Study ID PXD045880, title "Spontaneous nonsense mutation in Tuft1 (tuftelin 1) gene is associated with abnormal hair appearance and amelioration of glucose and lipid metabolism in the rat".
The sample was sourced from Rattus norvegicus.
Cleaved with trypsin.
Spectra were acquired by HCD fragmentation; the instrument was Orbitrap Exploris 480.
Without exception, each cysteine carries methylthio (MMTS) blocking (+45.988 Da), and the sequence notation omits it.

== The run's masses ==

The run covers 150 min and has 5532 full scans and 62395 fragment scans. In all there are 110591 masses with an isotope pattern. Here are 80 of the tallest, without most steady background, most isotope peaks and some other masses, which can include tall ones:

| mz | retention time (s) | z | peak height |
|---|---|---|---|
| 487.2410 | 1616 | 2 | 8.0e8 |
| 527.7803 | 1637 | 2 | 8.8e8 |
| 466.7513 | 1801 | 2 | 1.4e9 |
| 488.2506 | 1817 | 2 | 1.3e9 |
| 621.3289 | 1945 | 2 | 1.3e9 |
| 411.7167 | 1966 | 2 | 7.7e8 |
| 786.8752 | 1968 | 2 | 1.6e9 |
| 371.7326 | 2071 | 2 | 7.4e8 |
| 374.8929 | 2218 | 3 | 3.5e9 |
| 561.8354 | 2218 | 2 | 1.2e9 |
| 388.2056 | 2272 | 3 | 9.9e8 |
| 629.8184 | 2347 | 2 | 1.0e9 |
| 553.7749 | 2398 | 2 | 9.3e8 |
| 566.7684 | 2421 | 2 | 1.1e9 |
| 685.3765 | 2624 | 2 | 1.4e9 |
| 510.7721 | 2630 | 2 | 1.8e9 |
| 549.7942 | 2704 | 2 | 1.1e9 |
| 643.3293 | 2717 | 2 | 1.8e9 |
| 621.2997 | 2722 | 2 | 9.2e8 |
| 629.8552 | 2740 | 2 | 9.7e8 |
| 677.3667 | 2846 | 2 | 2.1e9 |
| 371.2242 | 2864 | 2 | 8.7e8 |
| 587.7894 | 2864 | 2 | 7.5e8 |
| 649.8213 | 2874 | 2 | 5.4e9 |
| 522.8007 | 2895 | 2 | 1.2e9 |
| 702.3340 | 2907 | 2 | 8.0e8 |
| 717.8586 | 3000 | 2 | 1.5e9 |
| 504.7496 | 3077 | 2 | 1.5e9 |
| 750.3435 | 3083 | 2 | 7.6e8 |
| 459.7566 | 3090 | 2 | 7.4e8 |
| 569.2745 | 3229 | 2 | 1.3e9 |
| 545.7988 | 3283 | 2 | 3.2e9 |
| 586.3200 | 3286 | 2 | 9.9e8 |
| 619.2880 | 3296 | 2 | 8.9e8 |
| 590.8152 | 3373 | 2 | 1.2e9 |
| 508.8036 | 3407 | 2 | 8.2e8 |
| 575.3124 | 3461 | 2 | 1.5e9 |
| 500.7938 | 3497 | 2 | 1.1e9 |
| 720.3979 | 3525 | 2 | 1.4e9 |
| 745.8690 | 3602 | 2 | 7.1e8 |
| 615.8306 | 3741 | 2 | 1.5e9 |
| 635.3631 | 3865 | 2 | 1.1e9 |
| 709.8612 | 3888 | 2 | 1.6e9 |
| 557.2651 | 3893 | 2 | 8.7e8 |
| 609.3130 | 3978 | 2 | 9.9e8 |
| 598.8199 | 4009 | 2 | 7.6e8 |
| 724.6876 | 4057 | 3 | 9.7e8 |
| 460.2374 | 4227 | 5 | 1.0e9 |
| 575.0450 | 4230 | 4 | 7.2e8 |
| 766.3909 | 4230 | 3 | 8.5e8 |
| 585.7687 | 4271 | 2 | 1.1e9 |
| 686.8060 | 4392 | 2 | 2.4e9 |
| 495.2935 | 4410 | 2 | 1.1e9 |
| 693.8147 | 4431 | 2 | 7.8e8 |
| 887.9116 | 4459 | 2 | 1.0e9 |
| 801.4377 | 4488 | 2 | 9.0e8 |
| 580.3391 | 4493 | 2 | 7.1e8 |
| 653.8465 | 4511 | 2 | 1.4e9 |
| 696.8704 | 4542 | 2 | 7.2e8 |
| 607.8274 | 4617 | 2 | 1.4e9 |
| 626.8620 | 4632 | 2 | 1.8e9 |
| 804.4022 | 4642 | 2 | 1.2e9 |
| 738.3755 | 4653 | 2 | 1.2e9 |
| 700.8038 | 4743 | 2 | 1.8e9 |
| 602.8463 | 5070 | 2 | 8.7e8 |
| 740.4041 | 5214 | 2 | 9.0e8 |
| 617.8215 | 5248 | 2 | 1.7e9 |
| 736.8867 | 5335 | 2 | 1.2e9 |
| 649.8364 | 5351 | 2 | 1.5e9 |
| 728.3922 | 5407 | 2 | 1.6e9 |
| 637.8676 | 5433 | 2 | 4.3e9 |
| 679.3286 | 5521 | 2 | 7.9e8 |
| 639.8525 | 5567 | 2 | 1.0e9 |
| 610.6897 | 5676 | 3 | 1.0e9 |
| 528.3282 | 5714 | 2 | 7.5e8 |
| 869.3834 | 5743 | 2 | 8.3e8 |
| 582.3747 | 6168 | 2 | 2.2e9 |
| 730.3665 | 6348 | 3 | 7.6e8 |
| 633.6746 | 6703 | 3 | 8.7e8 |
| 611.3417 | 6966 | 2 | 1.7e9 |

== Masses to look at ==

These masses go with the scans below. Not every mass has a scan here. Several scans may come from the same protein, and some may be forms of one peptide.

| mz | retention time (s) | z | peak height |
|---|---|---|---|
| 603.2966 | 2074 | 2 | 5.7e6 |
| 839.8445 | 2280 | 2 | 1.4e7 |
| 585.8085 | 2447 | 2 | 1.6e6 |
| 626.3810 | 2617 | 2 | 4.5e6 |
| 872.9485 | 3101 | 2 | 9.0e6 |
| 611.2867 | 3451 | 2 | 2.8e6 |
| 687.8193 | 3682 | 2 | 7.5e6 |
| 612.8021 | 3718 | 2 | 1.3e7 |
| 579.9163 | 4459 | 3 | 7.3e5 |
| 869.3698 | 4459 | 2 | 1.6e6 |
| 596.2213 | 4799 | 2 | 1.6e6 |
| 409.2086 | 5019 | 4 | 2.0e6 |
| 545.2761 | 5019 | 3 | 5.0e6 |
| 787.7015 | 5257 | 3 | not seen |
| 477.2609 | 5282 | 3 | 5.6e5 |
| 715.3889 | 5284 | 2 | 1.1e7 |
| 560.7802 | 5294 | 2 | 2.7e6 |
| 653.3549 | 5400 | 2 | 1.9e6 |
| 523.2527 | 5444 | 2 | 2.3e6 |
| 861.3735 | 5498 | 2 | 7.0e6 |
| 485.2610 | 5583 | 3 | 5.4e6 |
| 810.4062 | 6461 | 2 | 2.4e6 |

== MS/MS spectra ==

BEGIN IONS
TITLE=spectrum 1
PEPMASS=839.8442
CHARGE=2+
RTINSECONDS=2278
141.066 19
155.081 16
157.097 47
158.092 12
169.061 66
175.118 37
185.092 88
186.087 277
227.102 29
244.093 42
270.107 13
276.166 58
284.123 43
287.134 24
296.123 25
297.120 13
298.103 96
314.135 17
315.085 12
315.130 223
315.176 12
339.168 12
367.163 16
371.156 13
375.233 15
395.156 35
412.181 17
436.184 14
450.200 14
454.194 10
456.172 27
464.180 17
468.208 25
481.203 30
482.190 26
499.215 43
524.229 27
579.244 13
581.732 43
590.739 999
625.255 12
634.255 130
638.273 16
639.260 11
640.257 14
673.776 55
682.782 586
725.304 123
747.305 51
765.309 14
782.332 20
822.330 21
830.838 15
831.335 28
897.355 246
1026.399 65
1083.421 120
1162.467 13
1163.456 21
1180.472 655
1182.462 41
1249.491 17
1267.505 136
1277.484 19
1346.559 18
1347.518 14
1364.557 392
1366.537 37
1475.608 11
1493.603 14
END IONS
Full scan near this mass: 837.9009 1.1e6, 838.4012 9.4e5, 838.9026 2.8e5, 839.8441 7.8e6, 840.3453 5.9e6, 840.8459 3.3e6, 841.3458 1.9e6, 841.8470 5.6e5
Assignment: ANEPSPGEGDSNCVTR, 0.99
Protein: Ceruloplasmin (Cp, P13635)
Fragment ions:
175.118: y1
276.166: y2
375.233: y3
524.229: y4
638.273: y5
725.304: y6
897.355: y8
1026.399: y9
1083.421: y10
1180.472: y11
590.739: y11++
1267.505: y12
634.255: y12++
1364.557: y13
682.782: y13++
1493.603: y14
747.305: y14++
186.087: b2
315.130: b3
412.181: b4
499.215: b5
782.332: b8
1162.467: y11-H2O
581.732: y11-H2O++
1249.491: y12-H2O
625.255: y12-H2O++
1347.518: y13-NH3
673.776: y13-H2O++
169.061: b2-NH3
297.120: b3-H2O
298.103: b3-NH3
395.156: b4-NH3
481.203: b5-H2O
482.190: b5-NH3
579.244: b6-NH3
765.309: b8-NH3
822.330: b9-NH3
158.092: a2
287.134: a3
830.838: p-H2O++
831.335: p-NH3++
155.081: int. PG
157.097: int. PS-CO
185.092: int. PS
227.102: int. EP
244.093: int. NE
284.123: int. PGE
296.123: int. EPS-H2O
314.135: int. EPS
339.168: int. PSPG
371.156: int. SPGE
456.172: int. PGEGD
468.208: int. PSPGE

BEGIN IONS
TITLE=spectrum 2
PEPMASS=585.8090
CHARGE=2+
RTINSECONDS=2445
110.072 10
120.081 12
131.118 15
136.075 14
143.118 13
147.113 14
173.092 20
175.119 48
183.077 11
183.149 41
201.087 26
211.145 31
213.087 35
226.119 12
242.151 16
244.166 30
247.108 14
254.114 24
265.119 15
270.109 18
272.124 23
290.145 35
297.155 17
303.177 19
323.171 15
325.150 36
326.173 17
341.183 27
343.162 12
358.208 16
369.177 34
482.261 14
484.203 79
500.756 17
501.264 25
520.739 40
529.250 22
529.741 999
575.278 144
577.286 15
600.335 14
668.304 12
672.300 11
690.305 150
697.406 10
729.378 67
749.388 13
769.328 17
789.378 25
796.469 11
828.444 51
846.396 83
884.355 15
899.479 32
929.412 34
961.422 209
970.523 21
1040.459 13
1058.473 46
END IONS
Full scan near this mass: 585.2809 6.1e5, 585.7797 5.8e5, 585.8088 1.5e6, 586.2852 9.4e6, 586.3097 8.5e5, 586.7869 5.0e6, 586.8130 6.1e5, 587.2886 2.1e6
Assignment: EAAAVEELNPK, 0.99
Protein: Nucleosome assembly protein 1-like 4 (Nap1l4, Q5U2Z3)
Fragment ions:
147.113: y1
244.166: y2
358.208: y3
600.335: y5
729.378: y6
828.444: y7
899.479: y8
970.523: y9
201.087: b2
272.124: b3
343.162: b4
341.183: y3-NH3
183.077: b2-H2O
254.114: b3-H2O
325.150: b4-H2O
173.092: a2
577.286: p-NH3++

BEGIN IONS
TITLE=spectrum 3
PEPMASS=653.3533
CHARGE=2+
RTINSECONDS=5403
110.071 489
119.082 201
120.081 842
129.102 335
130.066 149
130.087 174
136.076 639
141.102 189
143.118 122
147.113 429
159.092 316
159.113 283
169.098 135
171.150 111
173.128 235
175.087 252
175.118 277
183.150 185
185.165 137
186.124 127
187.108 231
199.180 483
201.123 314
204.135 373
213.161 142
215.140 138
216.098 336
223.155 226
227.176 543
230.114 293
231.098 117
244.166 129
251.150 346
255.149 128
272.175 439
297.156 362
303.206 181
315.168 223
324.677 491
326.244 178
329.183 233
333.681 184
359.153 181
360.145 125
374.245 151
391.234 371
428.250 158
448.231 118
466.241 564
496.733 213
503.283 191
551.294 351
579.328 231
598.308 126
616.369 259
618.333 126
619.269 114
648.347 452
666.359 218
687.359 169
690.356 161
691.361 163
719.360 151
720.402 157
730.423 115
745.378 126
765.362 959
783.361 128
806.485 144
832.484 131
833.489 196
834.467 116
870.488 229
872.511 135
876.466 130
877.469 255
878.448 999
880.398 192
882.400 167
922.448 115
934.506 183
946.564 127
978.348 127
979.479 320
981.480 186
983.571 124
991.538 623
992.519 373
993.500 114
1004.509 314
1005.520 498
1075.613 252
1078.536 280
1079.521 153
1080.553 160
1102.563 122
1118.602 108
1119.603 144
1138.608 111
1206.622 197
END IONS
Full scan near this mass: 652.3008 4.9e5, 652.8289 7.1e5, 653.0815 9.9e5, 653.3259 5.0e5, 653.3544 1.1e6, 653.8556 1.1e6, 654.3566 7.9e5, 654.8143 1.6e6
Assignment: VSQLLCLENIK, 0.99
Protein: ADP-ribosylation factor-like protein 6 (Arl6, A0ABK0LT77)
Fragment ions:
147.113: y1
374.245: y3
503.283: y4
616.369: y5
765.362: y6
878.448: y7
991.538: y8
1119.603: y9
1206.622: y10
187.108: b2
315.168: b3
428.250: b4
129.102: y1-H2O
130.087: y1-NH3
1102.563: y9-NH3
551.294: y9-H2O++
169.098: b2-H2O
297.156: b3-H2O
159.113: a2
329.183: int. SQL

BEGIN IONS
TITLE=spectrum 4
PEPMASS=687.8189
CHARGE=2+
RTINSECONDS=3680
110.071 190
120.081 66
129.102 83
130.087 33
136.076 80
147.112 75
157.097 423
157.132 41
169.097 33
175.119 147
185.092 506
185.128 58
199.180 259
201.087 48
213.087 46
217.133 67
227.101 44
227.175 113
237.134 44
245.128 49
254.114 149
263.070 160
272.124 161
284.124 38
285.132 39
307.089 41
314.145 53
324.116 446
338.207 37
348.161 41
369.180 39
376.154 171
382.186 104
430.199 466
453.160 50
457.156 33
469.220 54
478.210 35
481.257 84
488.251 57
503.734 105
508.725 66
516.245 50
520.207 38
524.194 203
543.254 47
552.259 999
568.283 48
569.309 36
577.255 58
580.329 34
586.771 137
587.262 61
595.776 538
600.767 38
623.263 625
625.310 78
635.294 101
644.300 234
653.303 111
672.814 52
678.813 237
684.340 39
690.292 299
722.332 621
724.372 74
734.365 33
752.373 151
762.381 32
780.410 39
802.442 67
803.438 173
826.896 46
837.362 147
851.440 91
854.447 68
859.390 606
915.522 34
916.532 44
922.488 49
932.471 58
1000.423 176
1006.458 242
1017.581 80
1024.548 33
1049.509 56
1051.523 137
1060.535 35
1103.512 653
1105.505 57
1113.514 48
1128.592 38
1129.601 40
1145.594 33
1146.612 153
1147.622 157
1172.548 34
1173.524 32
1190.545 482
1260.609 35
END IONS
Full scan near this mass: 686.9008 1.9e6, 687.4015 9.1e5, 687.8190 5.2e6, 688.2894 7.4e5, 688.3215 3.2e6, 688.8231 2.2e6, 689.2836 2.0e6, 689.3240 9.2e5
Assignment: SPSPFHVVAECR, 0.99
Protein: Aspartyl aminopeptidase (Dnpep, A6JW17)
Fragment ions:
175.119: y1
324.116: y2
453.160: y3
524.194: y4
623.263: y5
722.332: y6
859.390: y7
430.199: y7++
1006.458: y8
503.734: y8++
1103.512: y9
552.259: y9++
1190.545: y10
595.776: y10++
644.300: y11++
185.092: b2
272.124: b3
369.180: b4
516.245: b5
653.303: b6
752.373: b7
851.440: b8
1051.523: b10
600.767: b11++
307.089: y2-NH3
543.254: y9-H2O++
1173.524: y10-NH3
586.771: y10-H2O++
587.262: y10-NH3++
254.114: b3-H2O
635.294: b6-H2O
734.365: b7-H2O
157.097: a2
488.251: a5
625.310: a6
724.372: a7
678.813: p-H2O++
201.087: int. AE
217.133: int. PF-CO
237.134: int. HV
245.128: int. PF
285.132: int. FH
382.186: int. PFH
469.220: int. SPFH
481.257: int. PFHV
110.071: Imm-H
120.081: Imm-F
Probably mixed in: M(+15.99)DIYFPDEDSK, charge 2, m/z 688.29; its peaks: y1 147.112, b2 263.070, b3 376.154, y6 690.292, y7 837.362, y8 1000.423, y9 1113.514

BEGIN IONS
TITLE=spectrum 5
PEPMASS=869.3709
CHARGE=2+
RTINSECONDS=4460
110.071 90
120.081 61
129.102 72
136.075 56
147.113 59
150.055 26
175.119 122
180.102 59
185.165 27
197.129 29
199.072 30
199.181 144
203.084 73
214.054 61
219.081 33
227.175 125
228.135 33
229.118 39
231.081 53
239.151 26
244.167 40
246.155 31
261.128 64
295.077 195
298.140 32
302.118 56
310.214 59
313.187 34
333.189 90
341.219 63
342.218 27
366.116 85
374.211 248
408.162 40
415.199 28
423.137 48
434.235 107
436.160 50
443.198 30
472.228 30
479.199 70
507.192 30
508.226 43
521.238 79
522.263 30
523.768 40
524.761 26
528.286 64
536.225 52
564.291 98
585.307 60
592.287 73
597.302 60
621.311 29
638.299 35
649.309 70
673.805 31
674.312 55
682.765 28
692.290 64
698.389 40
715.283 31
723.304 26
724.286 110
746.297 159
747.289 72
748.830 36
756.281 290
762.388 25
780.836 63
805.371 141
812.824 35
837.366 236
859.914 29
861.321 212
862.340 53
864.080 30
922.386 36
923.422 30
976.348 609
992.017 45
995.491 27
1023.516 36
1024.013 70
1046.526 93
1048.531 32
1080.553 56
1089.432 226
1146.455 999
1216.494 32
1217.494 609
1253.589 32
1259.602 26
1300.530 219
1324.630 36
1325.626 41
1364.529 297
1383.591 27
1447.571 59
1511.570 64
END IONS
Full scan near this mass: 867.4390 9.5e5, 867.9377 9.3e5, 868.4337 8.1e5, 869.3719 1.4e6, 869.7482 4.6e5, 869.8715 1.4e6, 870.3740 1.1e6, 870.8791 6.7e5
Assignment: LLM(+15.99)M(+15.99)AGIDDCYTSAR, 0.99
Protein: Small ribosomal subunit protein uS5 (Rps2, P27952)
Fragment ions:
175.119: y1
246.155: y2
333.189: y3
434.235: y4
597.302: y5
746.297: y6
861.321: y7
976.348: y8
1089.432: y9
1146.455: y10
1217.494: y11
1364.529: y12
682.765: y12++
1511.570: y13
756.281: y13++
812.824: y14++
227.175: b2
374.211: b3
521.238: b4
592.287: b5
649.309: b6
762.388: b7
1300.530: y12-CH4SO
1447.571: y13-CH4SO
724.286: y13-CH4SO++
747.289: y13-H2O++
310.214: b3-CH4SO
528.286: b5-CH4SO
585.307: b6-CH4SO
698.389: b7-CH4SO
199.181: a2
564.291: a5
621.311: a6
837.366: p-CH4SO++
219.081: int. M(+15.99)A
229.118: int. ID
261.128: int. LM(+15.99)
295.077: int. M(+15.99)M(+15.99)
366.116: int. M(+15.99)M(+15.99)A
408.162: int. LM(+15.99)M(+15.99)
423.137: int. M(+15.99)M(+15.99)AG
479.199: int. LM(+15.99)M(+15.99)A
136.075: Imm-Y

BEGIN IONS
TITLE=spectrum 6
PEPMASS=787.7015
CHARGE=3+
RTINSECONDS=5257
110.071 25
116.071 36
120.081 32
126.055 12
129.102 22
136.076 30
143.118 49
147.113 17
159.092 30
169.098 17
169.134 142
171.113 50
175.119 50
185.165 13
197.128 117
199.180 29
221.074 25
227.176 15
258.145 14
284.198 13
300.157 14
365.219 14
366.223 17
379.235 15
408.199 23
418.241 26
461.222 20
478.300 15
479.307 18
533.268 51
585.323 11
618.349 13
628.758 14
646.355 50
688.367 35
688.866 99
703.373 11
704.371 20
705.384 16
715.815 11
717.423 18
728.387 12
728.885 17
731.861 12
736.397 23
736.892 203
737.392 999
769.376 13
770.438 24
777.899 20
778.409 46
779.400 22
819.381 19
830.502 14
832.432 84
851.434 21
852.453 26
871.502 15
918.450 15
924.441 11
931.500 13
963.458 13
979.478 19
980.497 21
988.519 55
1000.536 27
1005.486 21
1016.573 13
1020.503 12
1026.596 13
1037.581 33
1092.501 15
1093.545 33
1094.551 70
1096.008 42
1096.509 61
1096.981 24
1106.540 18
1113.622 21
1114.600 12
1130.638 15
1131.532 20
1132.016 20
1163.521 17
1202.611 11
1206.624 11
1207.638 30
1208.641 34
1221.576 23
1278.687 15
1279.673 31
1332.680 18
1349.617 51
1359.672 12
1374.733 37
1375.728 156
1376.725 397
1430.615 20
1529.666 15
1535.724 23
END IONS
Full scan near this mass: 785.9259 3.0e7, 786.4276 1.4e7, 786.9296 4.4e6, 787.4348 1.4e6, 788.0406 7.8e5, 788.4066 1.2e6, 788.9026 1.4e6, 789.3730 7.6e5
Assignment: VASEQSSHPTCTVGVWIDVGSR, 0.99
Protein: Cytochrome b-c1 complex subunit 1, mitochondrial (Uqcrc1, Q68FY0)
Fragment ions:
175.119: y1
418.241: y4
533.268: y5
646.355: y6
832.432: y7
931.500: y8
988.519: y9
1535.724: y14
1096.008: y20++
1131.532: y21++
171.113: b2
258.145: b3
1430.615: b14
715.815: b14++
1529.666: b15
408.199: y7-NH3++
628.758: b12-H2O++
143.118: a2
110.071: Imm-H
159.092: Imm-W
1096.509: y20++ 13C
Probably mixed in: ILGADTSVDLEETGR, charge 2, m/z 788.40; its peaks: b2 227.176, b3 284.198, y7 819.381, y8 918.450, y9 1005.486, y10 1106.540, y13 1349.617

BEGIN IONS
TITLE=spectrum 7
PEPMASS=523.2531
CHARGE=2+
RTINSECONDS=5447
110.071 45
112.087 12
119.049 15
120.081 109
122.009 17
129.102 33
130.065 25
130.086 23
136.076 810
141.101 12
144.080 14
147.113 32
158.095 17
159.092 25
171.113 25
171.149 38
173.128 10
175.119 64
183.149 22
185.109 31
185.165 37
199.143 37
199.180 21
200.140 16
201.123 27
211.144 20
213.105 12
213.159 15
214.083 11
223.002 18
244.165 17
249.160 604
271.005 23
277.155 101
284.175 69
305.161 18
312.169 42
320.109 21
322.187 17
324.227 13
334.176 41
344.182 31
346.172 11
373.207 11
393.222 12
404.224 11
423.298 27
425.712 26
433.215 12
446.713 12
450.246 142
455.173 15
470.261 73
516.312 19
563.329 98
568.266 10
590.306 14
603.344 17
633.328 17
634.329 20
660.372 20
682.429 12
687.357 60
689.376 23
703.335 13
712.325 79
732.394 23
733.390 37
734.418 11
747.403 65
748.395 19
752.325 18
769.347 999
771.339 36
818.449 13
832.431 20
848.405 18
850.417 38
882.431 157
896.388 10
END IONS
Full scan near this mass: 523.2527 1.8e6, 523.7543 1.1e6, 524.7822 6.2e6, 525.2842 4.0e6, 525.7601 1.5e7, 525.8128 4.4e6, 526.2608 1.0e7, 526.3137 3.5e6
Assignment: YLGCLGAFR, 0.99
Protein: Vitamin K-dependent protein S (Pros1, P53813)
Fragment ions:
175.119: y1
322.187: y2
393.222: y3
450.246: y4
563.329: y5
712.325: y6
769.347: y7
882.431: y8
277.155: b2
334.176: b3
158.095: y1-NH3
305.161: y2-NH3
433.215: y4-NH3
752.325: y7-NH3
249.160: a2
171.113: int. LG
320.109: int. LGC
112.087: Imm-R-NH3
120.081: Imm-F
136.076: Imm-Y

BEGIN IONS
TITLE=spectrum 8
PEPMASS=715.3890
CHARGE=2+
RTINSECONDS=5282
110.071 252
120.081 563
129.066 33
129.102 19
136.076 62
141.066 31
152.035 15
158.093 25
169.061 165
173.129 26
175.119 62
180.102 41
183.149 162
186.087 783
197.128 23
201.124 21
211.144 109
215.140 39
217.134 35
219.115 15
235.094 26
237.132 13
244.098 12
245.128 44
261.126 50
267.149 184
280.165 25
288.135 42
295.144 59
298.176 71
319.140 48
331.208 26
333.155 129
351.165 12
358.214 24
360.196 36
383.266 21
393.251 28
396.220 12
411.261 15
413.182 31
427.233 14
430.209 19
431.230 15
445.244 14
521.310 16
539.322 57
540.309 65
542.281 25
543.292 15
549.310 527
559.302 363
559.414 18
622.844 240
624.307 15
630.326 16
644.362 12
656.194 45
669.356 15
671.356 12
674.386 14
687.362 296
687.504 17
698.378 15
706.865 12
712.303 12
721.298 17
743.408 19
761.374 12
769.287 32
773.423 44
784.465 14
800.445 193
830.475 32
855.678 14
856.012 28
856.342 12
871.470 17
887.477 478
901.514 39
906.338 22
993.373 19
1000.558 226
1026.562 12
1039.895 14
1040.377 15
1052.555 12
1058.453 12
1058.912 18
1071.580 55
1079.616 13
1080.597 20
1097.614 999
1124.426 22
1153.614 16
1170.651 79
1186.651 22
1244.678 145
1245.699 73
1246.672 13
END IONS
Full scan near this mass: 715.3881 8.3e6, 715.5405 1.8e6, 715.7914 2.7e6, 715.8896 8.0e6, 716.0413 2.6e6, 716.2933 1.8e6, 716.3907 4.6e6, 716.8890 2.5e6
Assignment: GQFPLSIQPMGVR, 0.99
Protein: Ceruloplasmin (Cp, P13635)
Fragment ions:
175.119: y1
331.208: y3
559.302: y5
687.362: y6
800.445: y7
887.477: y8
1000.558: y9
1097.614: y10
549.310: y10++
1244.678: y11
622.844: y11++
186.087: b2
333.155: b3
430.209: b4
543.292: b5
630.326: b6
743.408: b7
871.470: b8
542.281: y5-NH3
1080.597: y10-NH3
540.309: y10-H2O++
169.061: b2-NH3
413.182: b4-NH3
158.093: a2
706.865: p-NH3++
173.129: int. LS-CO
183.149: int. PL-CO
201.124: int. LS
211.144: int. PL
217.134: int. FP-CO
245.128: int. FP
280.165: int. PLS-H2O
288.135: int. MGV
298.176: int. PLS
358.214: int. FPL
411.261: int. PLSI
445.244: int. FPLS
539.322: int. PLSIQ
120.081: Imm-F

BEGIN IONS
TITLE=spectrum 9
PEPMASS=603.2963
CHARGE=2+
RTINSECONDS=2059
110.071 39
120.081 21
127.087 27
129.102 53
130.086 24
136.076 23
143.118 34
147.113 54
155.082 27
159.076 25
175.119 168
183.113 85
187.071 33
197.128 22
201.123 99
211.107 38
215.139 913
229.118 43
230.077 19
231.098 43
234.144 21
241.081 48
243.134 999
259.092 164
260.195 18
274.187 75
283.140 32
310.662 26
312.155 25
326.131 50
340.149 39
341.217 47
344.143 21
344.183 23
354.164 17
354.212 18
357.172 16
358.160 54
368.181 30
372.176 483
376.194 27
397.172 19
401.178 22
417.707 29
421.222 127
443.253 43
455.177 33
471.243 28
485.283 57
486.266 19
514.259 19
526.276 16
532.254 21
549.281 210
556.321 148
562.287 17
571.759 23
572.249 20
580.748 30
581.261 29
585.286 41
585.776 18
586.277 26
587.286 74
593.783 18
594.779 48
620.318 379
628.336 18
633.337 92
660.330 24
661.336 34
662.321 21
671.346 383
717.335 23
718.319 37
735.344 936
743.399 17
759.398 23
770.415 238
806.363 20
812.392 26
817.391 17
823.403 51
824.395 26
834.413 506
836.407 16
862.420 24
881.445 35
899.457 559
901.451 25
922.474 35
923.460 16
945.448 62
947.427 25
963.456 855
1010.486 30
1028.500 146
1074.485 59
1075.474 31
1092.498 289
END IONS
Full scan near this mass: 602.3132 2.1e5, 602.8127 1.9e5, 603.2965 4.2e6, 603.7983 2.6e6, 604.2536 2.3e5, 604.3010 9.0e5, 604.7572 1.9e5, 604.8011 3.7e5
Assignment: IEEVDAQM(+15.99)VR, 0.99
Protein: Cytochrome b-c1 complex subunit 1, mitochondrial (Uqcrc1, Q68FY0)
Fragment ions:
175.119: y1
274.187: y2
421.222: y3
549.281: y4
620.318: y5
310.662: y5++
735.344: y6
834.413: y7
417.707: y7++
963.456: y8
1092.498: y9
243.134: b2
372.176: b3
471.243: b4
586.277: b5
485.283: y4-CH4SO
532.254: y4-NH3
556.321: y5-CH4SO
671.346: y6-CH4SO
717.335: y6-H2O
718.319: y6-NH3
770.415: y7-CH4SO
817.391: y7-NH3
899.457: y8-CH4SO
945.448: y8-H2O
1028.500: y9-CH4SO
1074.485: y9-H2O
1075.474: y9-NH3
354.164: b3-H2O
215.139: a2
344.183: a3
443.253: a4
594.779: p-NH3++
159.076: int. DA-CO
187.071: int. DA
201.123: int. EV-CO
211.107: int. EV-H2O
229.118: int. EV
231.098: int. EE-CO
241.081: int. EE-H2O
259.092: int. EE
340.149: int. EEV-H2O
344.143: int. EVD
358.160: int. EEV

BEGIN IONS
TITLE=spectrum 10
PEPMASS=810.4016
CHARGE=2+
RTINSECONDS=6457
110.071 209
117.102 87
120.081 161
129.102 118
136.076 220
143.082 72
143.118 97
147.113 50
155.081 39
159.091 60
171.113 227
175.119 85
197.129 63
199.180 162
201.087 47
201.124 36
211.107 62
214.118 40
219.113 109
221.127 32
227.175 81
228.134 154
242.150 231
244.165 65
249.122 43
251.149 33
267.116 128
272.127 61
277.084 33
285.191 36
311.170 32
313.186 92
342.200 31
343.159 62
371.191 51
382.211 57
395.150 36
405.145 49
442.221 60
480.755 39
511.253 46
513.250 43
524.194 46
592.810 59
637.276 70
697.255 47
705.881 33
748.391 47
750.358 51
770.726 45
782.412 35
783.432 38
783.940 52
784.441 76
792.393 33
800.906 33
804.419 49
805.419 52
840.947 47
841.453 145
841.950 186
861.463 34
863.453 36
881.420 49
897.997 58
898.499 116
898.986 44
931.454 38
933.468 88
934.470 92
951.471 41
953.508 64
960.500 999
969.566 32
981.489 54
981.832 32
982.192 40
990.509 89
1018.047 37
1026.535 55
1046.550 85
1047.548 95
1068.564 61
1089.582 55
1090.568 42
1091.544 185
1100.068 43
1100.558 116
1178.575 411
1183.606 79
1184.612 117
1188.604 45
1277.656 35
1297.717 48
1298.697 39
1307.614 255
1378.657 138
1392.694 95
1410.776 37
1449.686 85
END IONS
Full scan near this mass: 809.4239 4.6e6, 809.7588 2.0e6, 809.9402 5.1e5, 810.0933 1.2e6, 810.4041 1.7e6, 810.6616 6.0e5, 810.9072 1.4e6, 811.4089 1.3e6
Assignment: VAAAESMPLLLECAR, 0.99
Protein: Importin 5 (Ipo5, A0ABK0LAL4)
Fragment ions:
175.119: y1
395.150: y3
524.194: y4
637.276: y5
750.358: y6
863.453: y7
960.500: y8
480.755: y8++
1091.544: y9
1178.575: y10
1307.614: y11
1378.657: y12
1449.686: y13
171.113: b2
242.150: b3
313.186: b4
511.253: b6-H2O
143.118: a2
285.191: a4
214.118: int. AAA
343.159: int. AAAE

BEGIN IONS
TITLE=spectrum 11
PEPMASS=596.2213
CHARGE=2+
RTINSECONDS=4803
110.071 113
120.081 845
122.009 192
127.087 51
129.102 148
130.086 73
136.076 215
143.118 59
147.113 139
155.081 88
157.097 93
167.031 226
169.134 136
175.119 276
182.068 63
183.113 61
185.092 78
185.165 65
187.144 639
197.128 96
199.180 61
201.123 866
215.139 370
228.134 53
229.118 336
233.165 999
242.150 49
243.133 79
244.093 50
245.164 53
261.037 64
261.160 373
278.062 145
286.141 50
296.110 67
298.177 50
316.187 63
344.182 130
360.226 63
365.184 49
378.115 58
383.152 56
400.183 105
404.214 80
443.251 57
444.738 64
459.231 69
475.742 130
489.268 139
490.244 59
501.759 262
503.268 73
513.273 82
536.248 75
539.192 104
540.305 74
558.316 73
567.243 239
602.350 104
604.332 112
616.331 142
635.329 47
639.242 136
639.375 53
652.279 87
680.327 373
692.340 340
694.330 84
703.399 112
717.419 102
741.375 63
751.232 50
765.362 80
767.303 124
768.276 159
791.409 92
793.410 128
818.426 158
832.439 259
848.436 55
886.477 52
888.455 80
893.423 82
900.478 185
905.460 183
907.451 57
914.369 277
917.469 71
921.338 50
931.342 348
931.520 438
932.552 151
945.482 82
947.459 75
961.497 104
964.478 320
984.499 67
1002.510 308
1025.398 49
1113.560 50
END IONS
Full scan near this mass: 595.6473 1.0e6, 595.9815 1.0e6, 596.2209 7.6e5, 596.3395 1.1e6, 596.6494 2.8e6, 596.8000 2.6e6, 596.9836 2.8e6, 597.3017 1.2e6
Assignment: CQFDINECK, 0.90
Protein: Vitamin K-dependent protein S (Pros1, P53813)
Fragment ions:
147.113: y1
296.110: y2
539.192: y4
652.279: y5
767.303: y6
914.369: y7
278.062: b2
129.102: y1-H2O
130.086: y1-NH3
1025.398: y8-NH3
261.037: b2-NH3
122.009: a1
120.081: Imm-F
Probably mixed in: DIGNIISDAM(+15.99)K, charge 2, m/z 596.80; its peaks: b2 229.118, b3 286.141, y3 365.184, b4 400.183, y5 567.243, y6 680.327, y7 793.410, y8 907.451, y9 964.478

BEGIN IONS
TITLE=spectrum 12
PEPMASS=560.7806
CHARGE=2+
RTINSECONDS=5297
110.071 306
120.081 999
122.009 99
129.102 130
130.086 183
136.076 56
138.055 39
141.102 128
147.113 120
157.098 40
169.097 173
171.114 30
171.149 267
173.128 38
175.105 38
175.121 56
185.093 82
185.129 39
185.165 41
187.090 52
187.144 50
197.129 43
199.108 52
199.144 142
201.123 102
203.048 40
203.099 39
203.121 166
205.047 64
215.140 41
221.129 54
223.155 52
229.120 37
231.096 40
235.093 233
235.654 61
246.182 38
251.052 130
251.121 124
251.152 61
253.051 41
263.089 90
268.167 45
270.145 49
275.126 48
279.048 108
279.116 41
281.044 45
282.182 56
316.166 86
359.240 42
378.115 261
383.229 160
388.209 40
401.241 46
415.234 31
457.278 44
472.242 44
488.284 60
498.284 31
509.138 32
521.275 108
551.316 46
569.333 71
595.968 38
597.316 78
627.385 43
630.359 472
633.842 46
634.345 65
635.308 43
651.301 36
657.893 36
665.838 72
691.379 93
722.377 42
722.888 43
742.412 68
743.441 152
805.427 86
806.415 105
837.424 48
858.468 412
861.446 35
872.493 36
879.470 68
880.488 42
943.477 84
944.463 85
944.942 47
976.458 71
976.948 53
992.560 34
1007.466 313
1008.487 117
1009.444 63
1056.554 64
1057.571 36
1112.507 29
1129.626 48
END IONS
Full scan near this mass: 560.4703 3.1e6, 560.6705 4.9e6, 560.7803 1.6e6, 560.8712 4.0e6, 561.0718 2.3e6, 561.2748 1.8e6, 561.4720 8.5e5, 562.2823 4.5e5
Assignment: ICDIAAELAR, 0.99
Protein: Importin 5 (Ipo5, A0ABK0LAL4)
Fragment ions:
175.121: y1
359.240: y3
488.284: y4
630.359: y6
743.441: y7
858.468: y8
1007.466: y9
263.089: b2
378.115: b3
235.093: a2

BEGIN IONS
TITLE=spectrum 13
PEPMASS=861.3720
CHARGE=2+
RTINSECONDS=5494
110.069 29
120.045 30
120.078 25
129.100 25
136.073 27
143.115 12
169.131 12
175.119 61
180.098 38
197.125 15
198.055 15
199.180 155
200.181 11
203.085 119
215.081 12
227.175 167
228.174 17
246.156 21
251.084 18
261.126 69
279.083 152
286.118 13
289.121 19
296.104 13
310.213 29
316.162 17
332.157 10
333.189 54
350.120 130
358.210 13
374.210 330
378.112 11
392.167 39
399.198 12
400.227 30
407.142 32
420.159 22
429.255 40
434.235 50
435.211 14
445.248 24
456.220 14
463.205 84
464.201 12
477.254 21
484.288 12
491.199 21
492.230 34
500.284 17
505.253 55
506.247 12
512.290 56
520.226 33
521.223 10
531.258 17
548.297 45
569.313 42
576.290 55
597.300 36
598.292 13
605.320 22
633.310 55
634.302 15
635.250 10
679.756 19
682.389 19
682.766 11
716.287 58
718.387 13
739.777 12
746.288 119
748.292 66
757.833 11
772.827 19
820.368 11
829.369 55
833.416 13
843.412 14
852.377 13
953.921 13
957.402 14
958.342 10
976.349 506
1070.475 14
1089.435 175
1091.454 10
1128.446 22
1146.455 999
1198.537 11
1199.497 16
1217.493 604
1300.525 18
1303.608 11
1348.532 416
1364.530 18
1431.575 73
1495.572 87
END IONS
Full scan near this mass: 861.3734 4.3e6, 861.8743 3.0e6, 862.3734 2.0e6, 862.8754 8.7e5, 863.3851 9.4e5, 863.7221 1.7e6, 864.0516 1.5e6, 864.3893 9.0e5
Relative to scan 5, this peptide measures about 16.00 Da lighter. The peaks in common include that scan's y2, y3, y4, y5, y8, y9, y10 and y11. Moved by the same mass: that scan's b4 to 505.253, b5 to 576.290, b6 to 633.310, y12 to 1348.532, y13 to 1495.572.
Assignment: LLM(+15.99)MAGIDDCYTSAR, 0.90; else LLMM(+15.99)AGIDDCYTSAR, 0.05
These differ only in where the modification sits.
Protein: Small ribosomal subunit protein uS5 (Rps2, P27952)
Fragment ions (top candidate):
175.119: y1
246.156: y2
333.189: y3
434.235: y4
597.300: y5
976.349: y8
1089.435: y9
1146.455: y10
1217.493: y11
1348.532: y12
1495.572: y13
748.292: y13++
227.175: b2
374.210: b3
505.253: b4
576.290: b5
633.310: b6
316.162: y3-NH3
958.342: y8-H2O
1128.446: y10-H2O
1431.575: y13-CH4SO
716.287: y13-CH4SO++
739.777: y13-NH3++
310.213: b3-CH4SO
512.290: b5-CH4SO
569.313: b6-CH4SO
843.412: b8-H2O
199.180: a2
477.254: a4
548.297: a5
829.369: p-CH4SO++
203.085: int. MA
261.126: int. LM(+15.99)
279.083: int. M(+15.99)M
350.120: int. M(+15.99)MA
392.167: int. LM(+15.99)M
407.142: int. M(+15.99)MAG
463.205: int. LM(+15.99)MA

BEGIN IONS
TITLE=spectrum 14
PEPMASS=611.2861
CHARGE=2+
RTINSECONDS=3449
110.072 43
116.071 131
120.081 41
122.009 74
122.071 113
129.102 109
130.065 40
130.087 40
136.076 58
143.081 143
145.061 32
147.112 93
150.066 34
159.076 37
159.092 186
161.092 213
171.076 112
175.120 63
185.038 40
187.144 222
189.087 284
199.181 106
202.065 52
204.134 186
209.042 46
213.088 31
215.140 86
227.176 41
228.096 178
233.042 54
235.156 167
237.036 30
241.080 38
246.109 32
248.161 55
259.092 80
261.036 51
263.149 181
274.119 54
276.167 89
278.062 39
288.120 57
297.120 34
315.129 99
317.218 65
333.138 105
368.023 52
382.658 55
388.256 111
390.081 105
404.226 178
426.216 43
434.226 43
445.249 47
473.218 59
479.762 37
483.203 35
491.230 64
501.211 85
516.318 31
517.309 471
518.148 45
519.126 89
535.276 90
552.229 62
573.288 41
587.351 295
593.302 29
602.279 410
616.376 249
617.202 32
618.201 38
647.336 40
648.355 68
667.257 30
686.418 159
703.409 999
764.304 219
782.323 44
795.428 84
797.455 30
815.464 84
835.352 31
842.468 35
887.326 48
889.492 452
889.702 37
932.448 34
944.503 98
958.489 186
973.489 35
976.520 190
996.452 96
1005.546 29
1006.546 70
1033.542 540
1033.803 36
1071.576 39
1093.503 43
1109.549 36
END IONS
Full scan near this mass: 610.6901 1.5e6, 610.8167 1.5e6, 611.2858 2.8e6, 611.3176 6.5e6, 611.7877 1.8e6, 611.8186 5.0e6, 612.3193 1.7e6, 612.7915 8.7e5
Assignment: QCEEVAQALGK, 0.99
Protein: Galactokinase (Galk1, A0A8I6ARU6)
Fragment ions:
147.112: y1
204.134: y2
317.218: y3
388.256: y4
516.318: y5
587.351: y6
686.418: y7
815.464: y8
944.503: y9
1093.503: y10
278.062: b2
129.102: y1-H2O
130.087: y1-NH3
797.455: y8-H2O
261.036: b2-NH3
390.081: b3-NH3
519.126: b4-NH3
617.202: b5-H2O
602.279: p-H2O++
Probably mixed in: STGSWSVLQTR, charge 2, m/z 611.32; its peaks: y1 175.120, b2 189.087, b3 246.109, y2 276.167, b4 333.138, y3 404.226, y4 517.309, y5 616.376, y6 703.409, y7 889.492, y8 976.520, y9 1033.542

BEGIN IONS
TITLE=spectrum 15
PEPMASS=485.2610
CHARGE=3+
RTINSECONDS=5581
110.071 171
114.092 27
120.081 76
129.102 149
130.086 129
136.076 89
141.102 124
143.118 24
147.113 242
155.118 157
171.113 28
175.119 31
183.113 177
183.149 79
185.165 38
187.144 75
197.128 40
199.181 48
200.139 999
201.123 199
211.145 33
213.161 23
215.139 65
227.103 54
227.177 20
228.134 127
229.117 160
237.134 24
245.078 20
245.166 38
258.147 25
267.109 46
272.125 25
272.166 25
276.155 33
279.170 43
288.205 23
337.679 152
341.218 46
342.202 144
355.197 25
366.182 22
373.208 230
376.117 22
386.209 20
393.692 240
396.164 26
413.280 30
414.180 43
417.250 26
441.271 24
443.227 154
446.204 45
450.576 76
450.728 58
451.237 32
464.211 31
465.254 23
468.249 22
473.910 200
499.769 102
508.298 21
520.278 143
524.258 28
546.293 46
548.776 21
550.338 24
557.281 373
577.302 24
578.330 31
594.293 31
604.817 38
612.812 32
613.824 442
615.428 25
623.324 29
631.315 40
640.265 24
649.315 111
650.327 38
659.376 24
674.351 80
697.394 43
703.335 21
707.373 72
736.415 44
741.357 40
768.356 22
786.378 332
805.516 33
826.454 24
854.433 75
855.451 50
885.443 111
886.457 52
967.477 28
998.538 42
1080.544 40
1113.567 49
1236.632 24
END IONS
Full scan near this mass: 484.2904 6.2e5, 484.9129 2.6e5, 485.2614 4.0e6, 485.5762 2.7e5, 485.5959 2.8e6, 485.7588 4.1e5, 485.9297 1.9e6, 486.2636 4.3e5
Assignment: NILDLVHEFPEK, 0.99
Protein: Oxidoreductase NAD-binding domain-containing protein 1 (Oxnad1, A6KFX2)
Fragment ions:
147.113: y1
276.155: y2
373.208: y3
520.278: y4
649.315: y5
786.378: y6
393.692: y6++
885.443: y7
443.227: y7++
998.538: y8
499.769: y8++
1113.567: y9
557.281: y9++
613.824: y10++
228.134: b2
341.218: b3
129.102: y1-H2O
130.086: y1-NH3
258.147: y2-H2O
355.197: y3-H2O
604.817: y10-H2O++
200.139: a2
185.165: int. LV-CO
199.181: int. IL-CO
201.123: int. LD-CO
213.161: int. LV
227.103: int. PE
227.177: int. IL
229.117: int. LD
237.134: int. VH
267.109: int. HE
342.202: int. ILD
396.164: int. HEF-H2O
414.180: int. HEF
441.271: int. LDLV
110.071: Imm-H
120.081: Imm-F

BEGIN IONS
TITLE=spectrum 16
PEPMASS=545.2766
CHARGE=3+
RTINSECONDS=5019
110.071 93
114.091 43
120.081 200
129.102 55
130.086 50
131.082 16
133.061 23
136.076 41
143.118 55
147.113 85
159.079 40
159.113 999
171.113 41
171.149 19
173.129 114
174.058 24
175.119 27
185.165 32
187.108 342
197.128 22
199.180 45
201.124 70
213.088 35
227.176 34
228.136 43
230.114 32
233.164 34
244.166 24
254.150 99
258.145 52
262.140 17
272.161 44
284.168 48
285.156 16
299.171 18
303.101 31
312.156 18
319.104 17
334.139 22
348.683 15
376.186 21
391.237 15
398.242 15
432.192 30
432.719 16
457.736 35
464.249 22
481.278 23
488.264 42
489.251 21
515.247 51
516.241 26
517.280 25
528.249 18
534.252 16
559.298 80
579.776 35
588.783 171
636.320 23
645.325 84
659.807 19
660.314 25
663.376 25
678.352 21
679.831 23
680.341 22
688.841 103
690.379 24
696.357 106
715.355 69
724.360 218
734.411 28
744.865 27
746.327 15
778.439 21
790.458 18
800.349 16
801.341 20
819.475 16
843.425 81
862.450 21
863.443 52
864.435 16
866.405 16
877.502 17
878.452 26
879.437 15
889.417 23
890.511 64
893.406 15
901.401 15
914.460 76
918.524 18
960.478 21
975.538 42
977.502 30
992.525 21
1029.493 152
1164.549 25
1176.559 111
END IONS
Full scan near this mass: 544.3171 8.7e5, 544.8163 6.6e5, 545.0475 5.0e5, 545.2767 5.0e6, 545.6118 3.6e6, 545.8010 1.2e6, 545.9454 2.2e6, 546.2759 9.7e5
Assignment: SVASLFDAFHAGFHK, 0.99
Protein: Probable E3 ubiquitin-protein ligase HERC4 (Herc4, Q5PQN1)
Fragment ions:
147.113: y1
284.168: y2
488.264: y4
559.298: y5
696.357: y6
348.683: y6++
843.425: y7
914.460: y8
457.736: y8++
1029.493: y9
515.247: y9++
1176.559: y10
588.783: y10++
645.325: y11++
688.841: y12++
724.360: y13++
187.108: b2
258.145: b3
129.102: y1-H2O
130.086: y1-NH3
579.776: y10-H2O++
636.320: y11-H2O++
679.831: y12-H2O++
715.355: y13-H2O++
159.113: a2
143.118: int. VA-CO
171.113: int. VA
173.129: int. SL-CO
201.124: int. SL
254.150: int. ASL-H2O
272.161: int. ASL
334.139: int. FDA
376.186: int. LFD
110.071: Imm-H
120.081: Imm-F

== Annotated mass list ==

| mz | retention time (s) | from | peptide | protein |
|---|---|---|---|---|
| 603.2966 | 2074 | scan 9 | IEEVDAQM(+15.99)VR | Uqcrc1 |
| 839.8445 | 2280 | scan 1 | ANEPSPGEGDSNCVTR | Cp |
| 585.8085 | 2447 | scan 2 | EAAAVEELNPK | Nap1l4 |
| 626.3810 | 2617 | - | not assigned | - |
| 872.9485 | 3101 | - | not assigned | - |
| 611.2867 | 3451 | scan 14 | QCEEVAQALGK | Galk1 |
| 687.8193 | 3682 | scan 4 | SPSPFHVVAECR | Dnpep |
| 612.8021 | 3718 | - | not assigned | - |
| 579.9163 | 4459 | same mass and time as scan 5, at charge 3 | LLM(+15.99)M(+15.99)AGIDDCYTSAR | Rps2 |
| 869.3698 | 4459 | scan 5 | LLM(+15.99)M(+15.99)AGIDDCYTSAR | Rps2 |
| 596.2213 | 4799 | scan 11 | CQFDINECK | Pros1 |
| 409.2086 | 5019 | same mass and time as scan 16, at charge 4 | SVASLFDAFHAGFHK | Herc4 |
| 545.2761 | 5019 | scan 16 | SVASLFDAFHAGFHK | Herc4 |
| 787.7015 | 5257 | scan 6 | VASEQSSHPTCTVGVWIDVGSR | Uqcrc1 |
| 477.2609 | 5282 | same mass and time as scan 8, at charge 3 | GQFPLSIQPMGVR | Cp |
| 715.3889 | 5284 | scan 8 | GQFPLSIQPMGVR | Cp |
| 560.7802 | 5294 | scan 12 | ICDIAAELAR | Ipo5 |
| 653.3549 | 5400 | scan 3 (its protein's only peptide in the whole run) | VSQLLCLENIK | Arl6 (rests on one peptide) |
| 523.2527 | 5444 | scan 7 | YLGCLGAFR | Pros1 |
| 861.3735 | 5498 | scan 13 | LLM(+15.99)MAGIDDCYTSAR (site uncertain) | Rps2 |
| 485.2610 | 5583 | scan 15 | NILDLVHEFPEK | Oxnad1 |
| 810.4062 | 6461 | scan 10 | VAAAESMPLLLECAR | Ipo5 |

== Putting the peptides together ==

- Scans 1 and 8: 2 peptides of Ceruloplasmin (Cp, P13635). These scans cover residues 161-176 and 468-480 of its 1059 residues.
- Scans 6 and 9: 2 peptides of Cytochrome b-c1 complex subunit 1, mitochondrial (Uqcrc1, Q68FY0). These scans cover residues 59-80 and 433-442 of its 480 residues.
- Scans 7 and 11: 2 peptides of Vitamin K-dependent protein S (Pros1, P53813). These scans cover residues 85-93 and 154-162 of its 675 residues.
- Scans 10 and 12: 2 peptides of Importin 5 (Ipo5, A0ABK0LAL4). These scans cover residues 254-263 and 866-880 of its 1242 residues.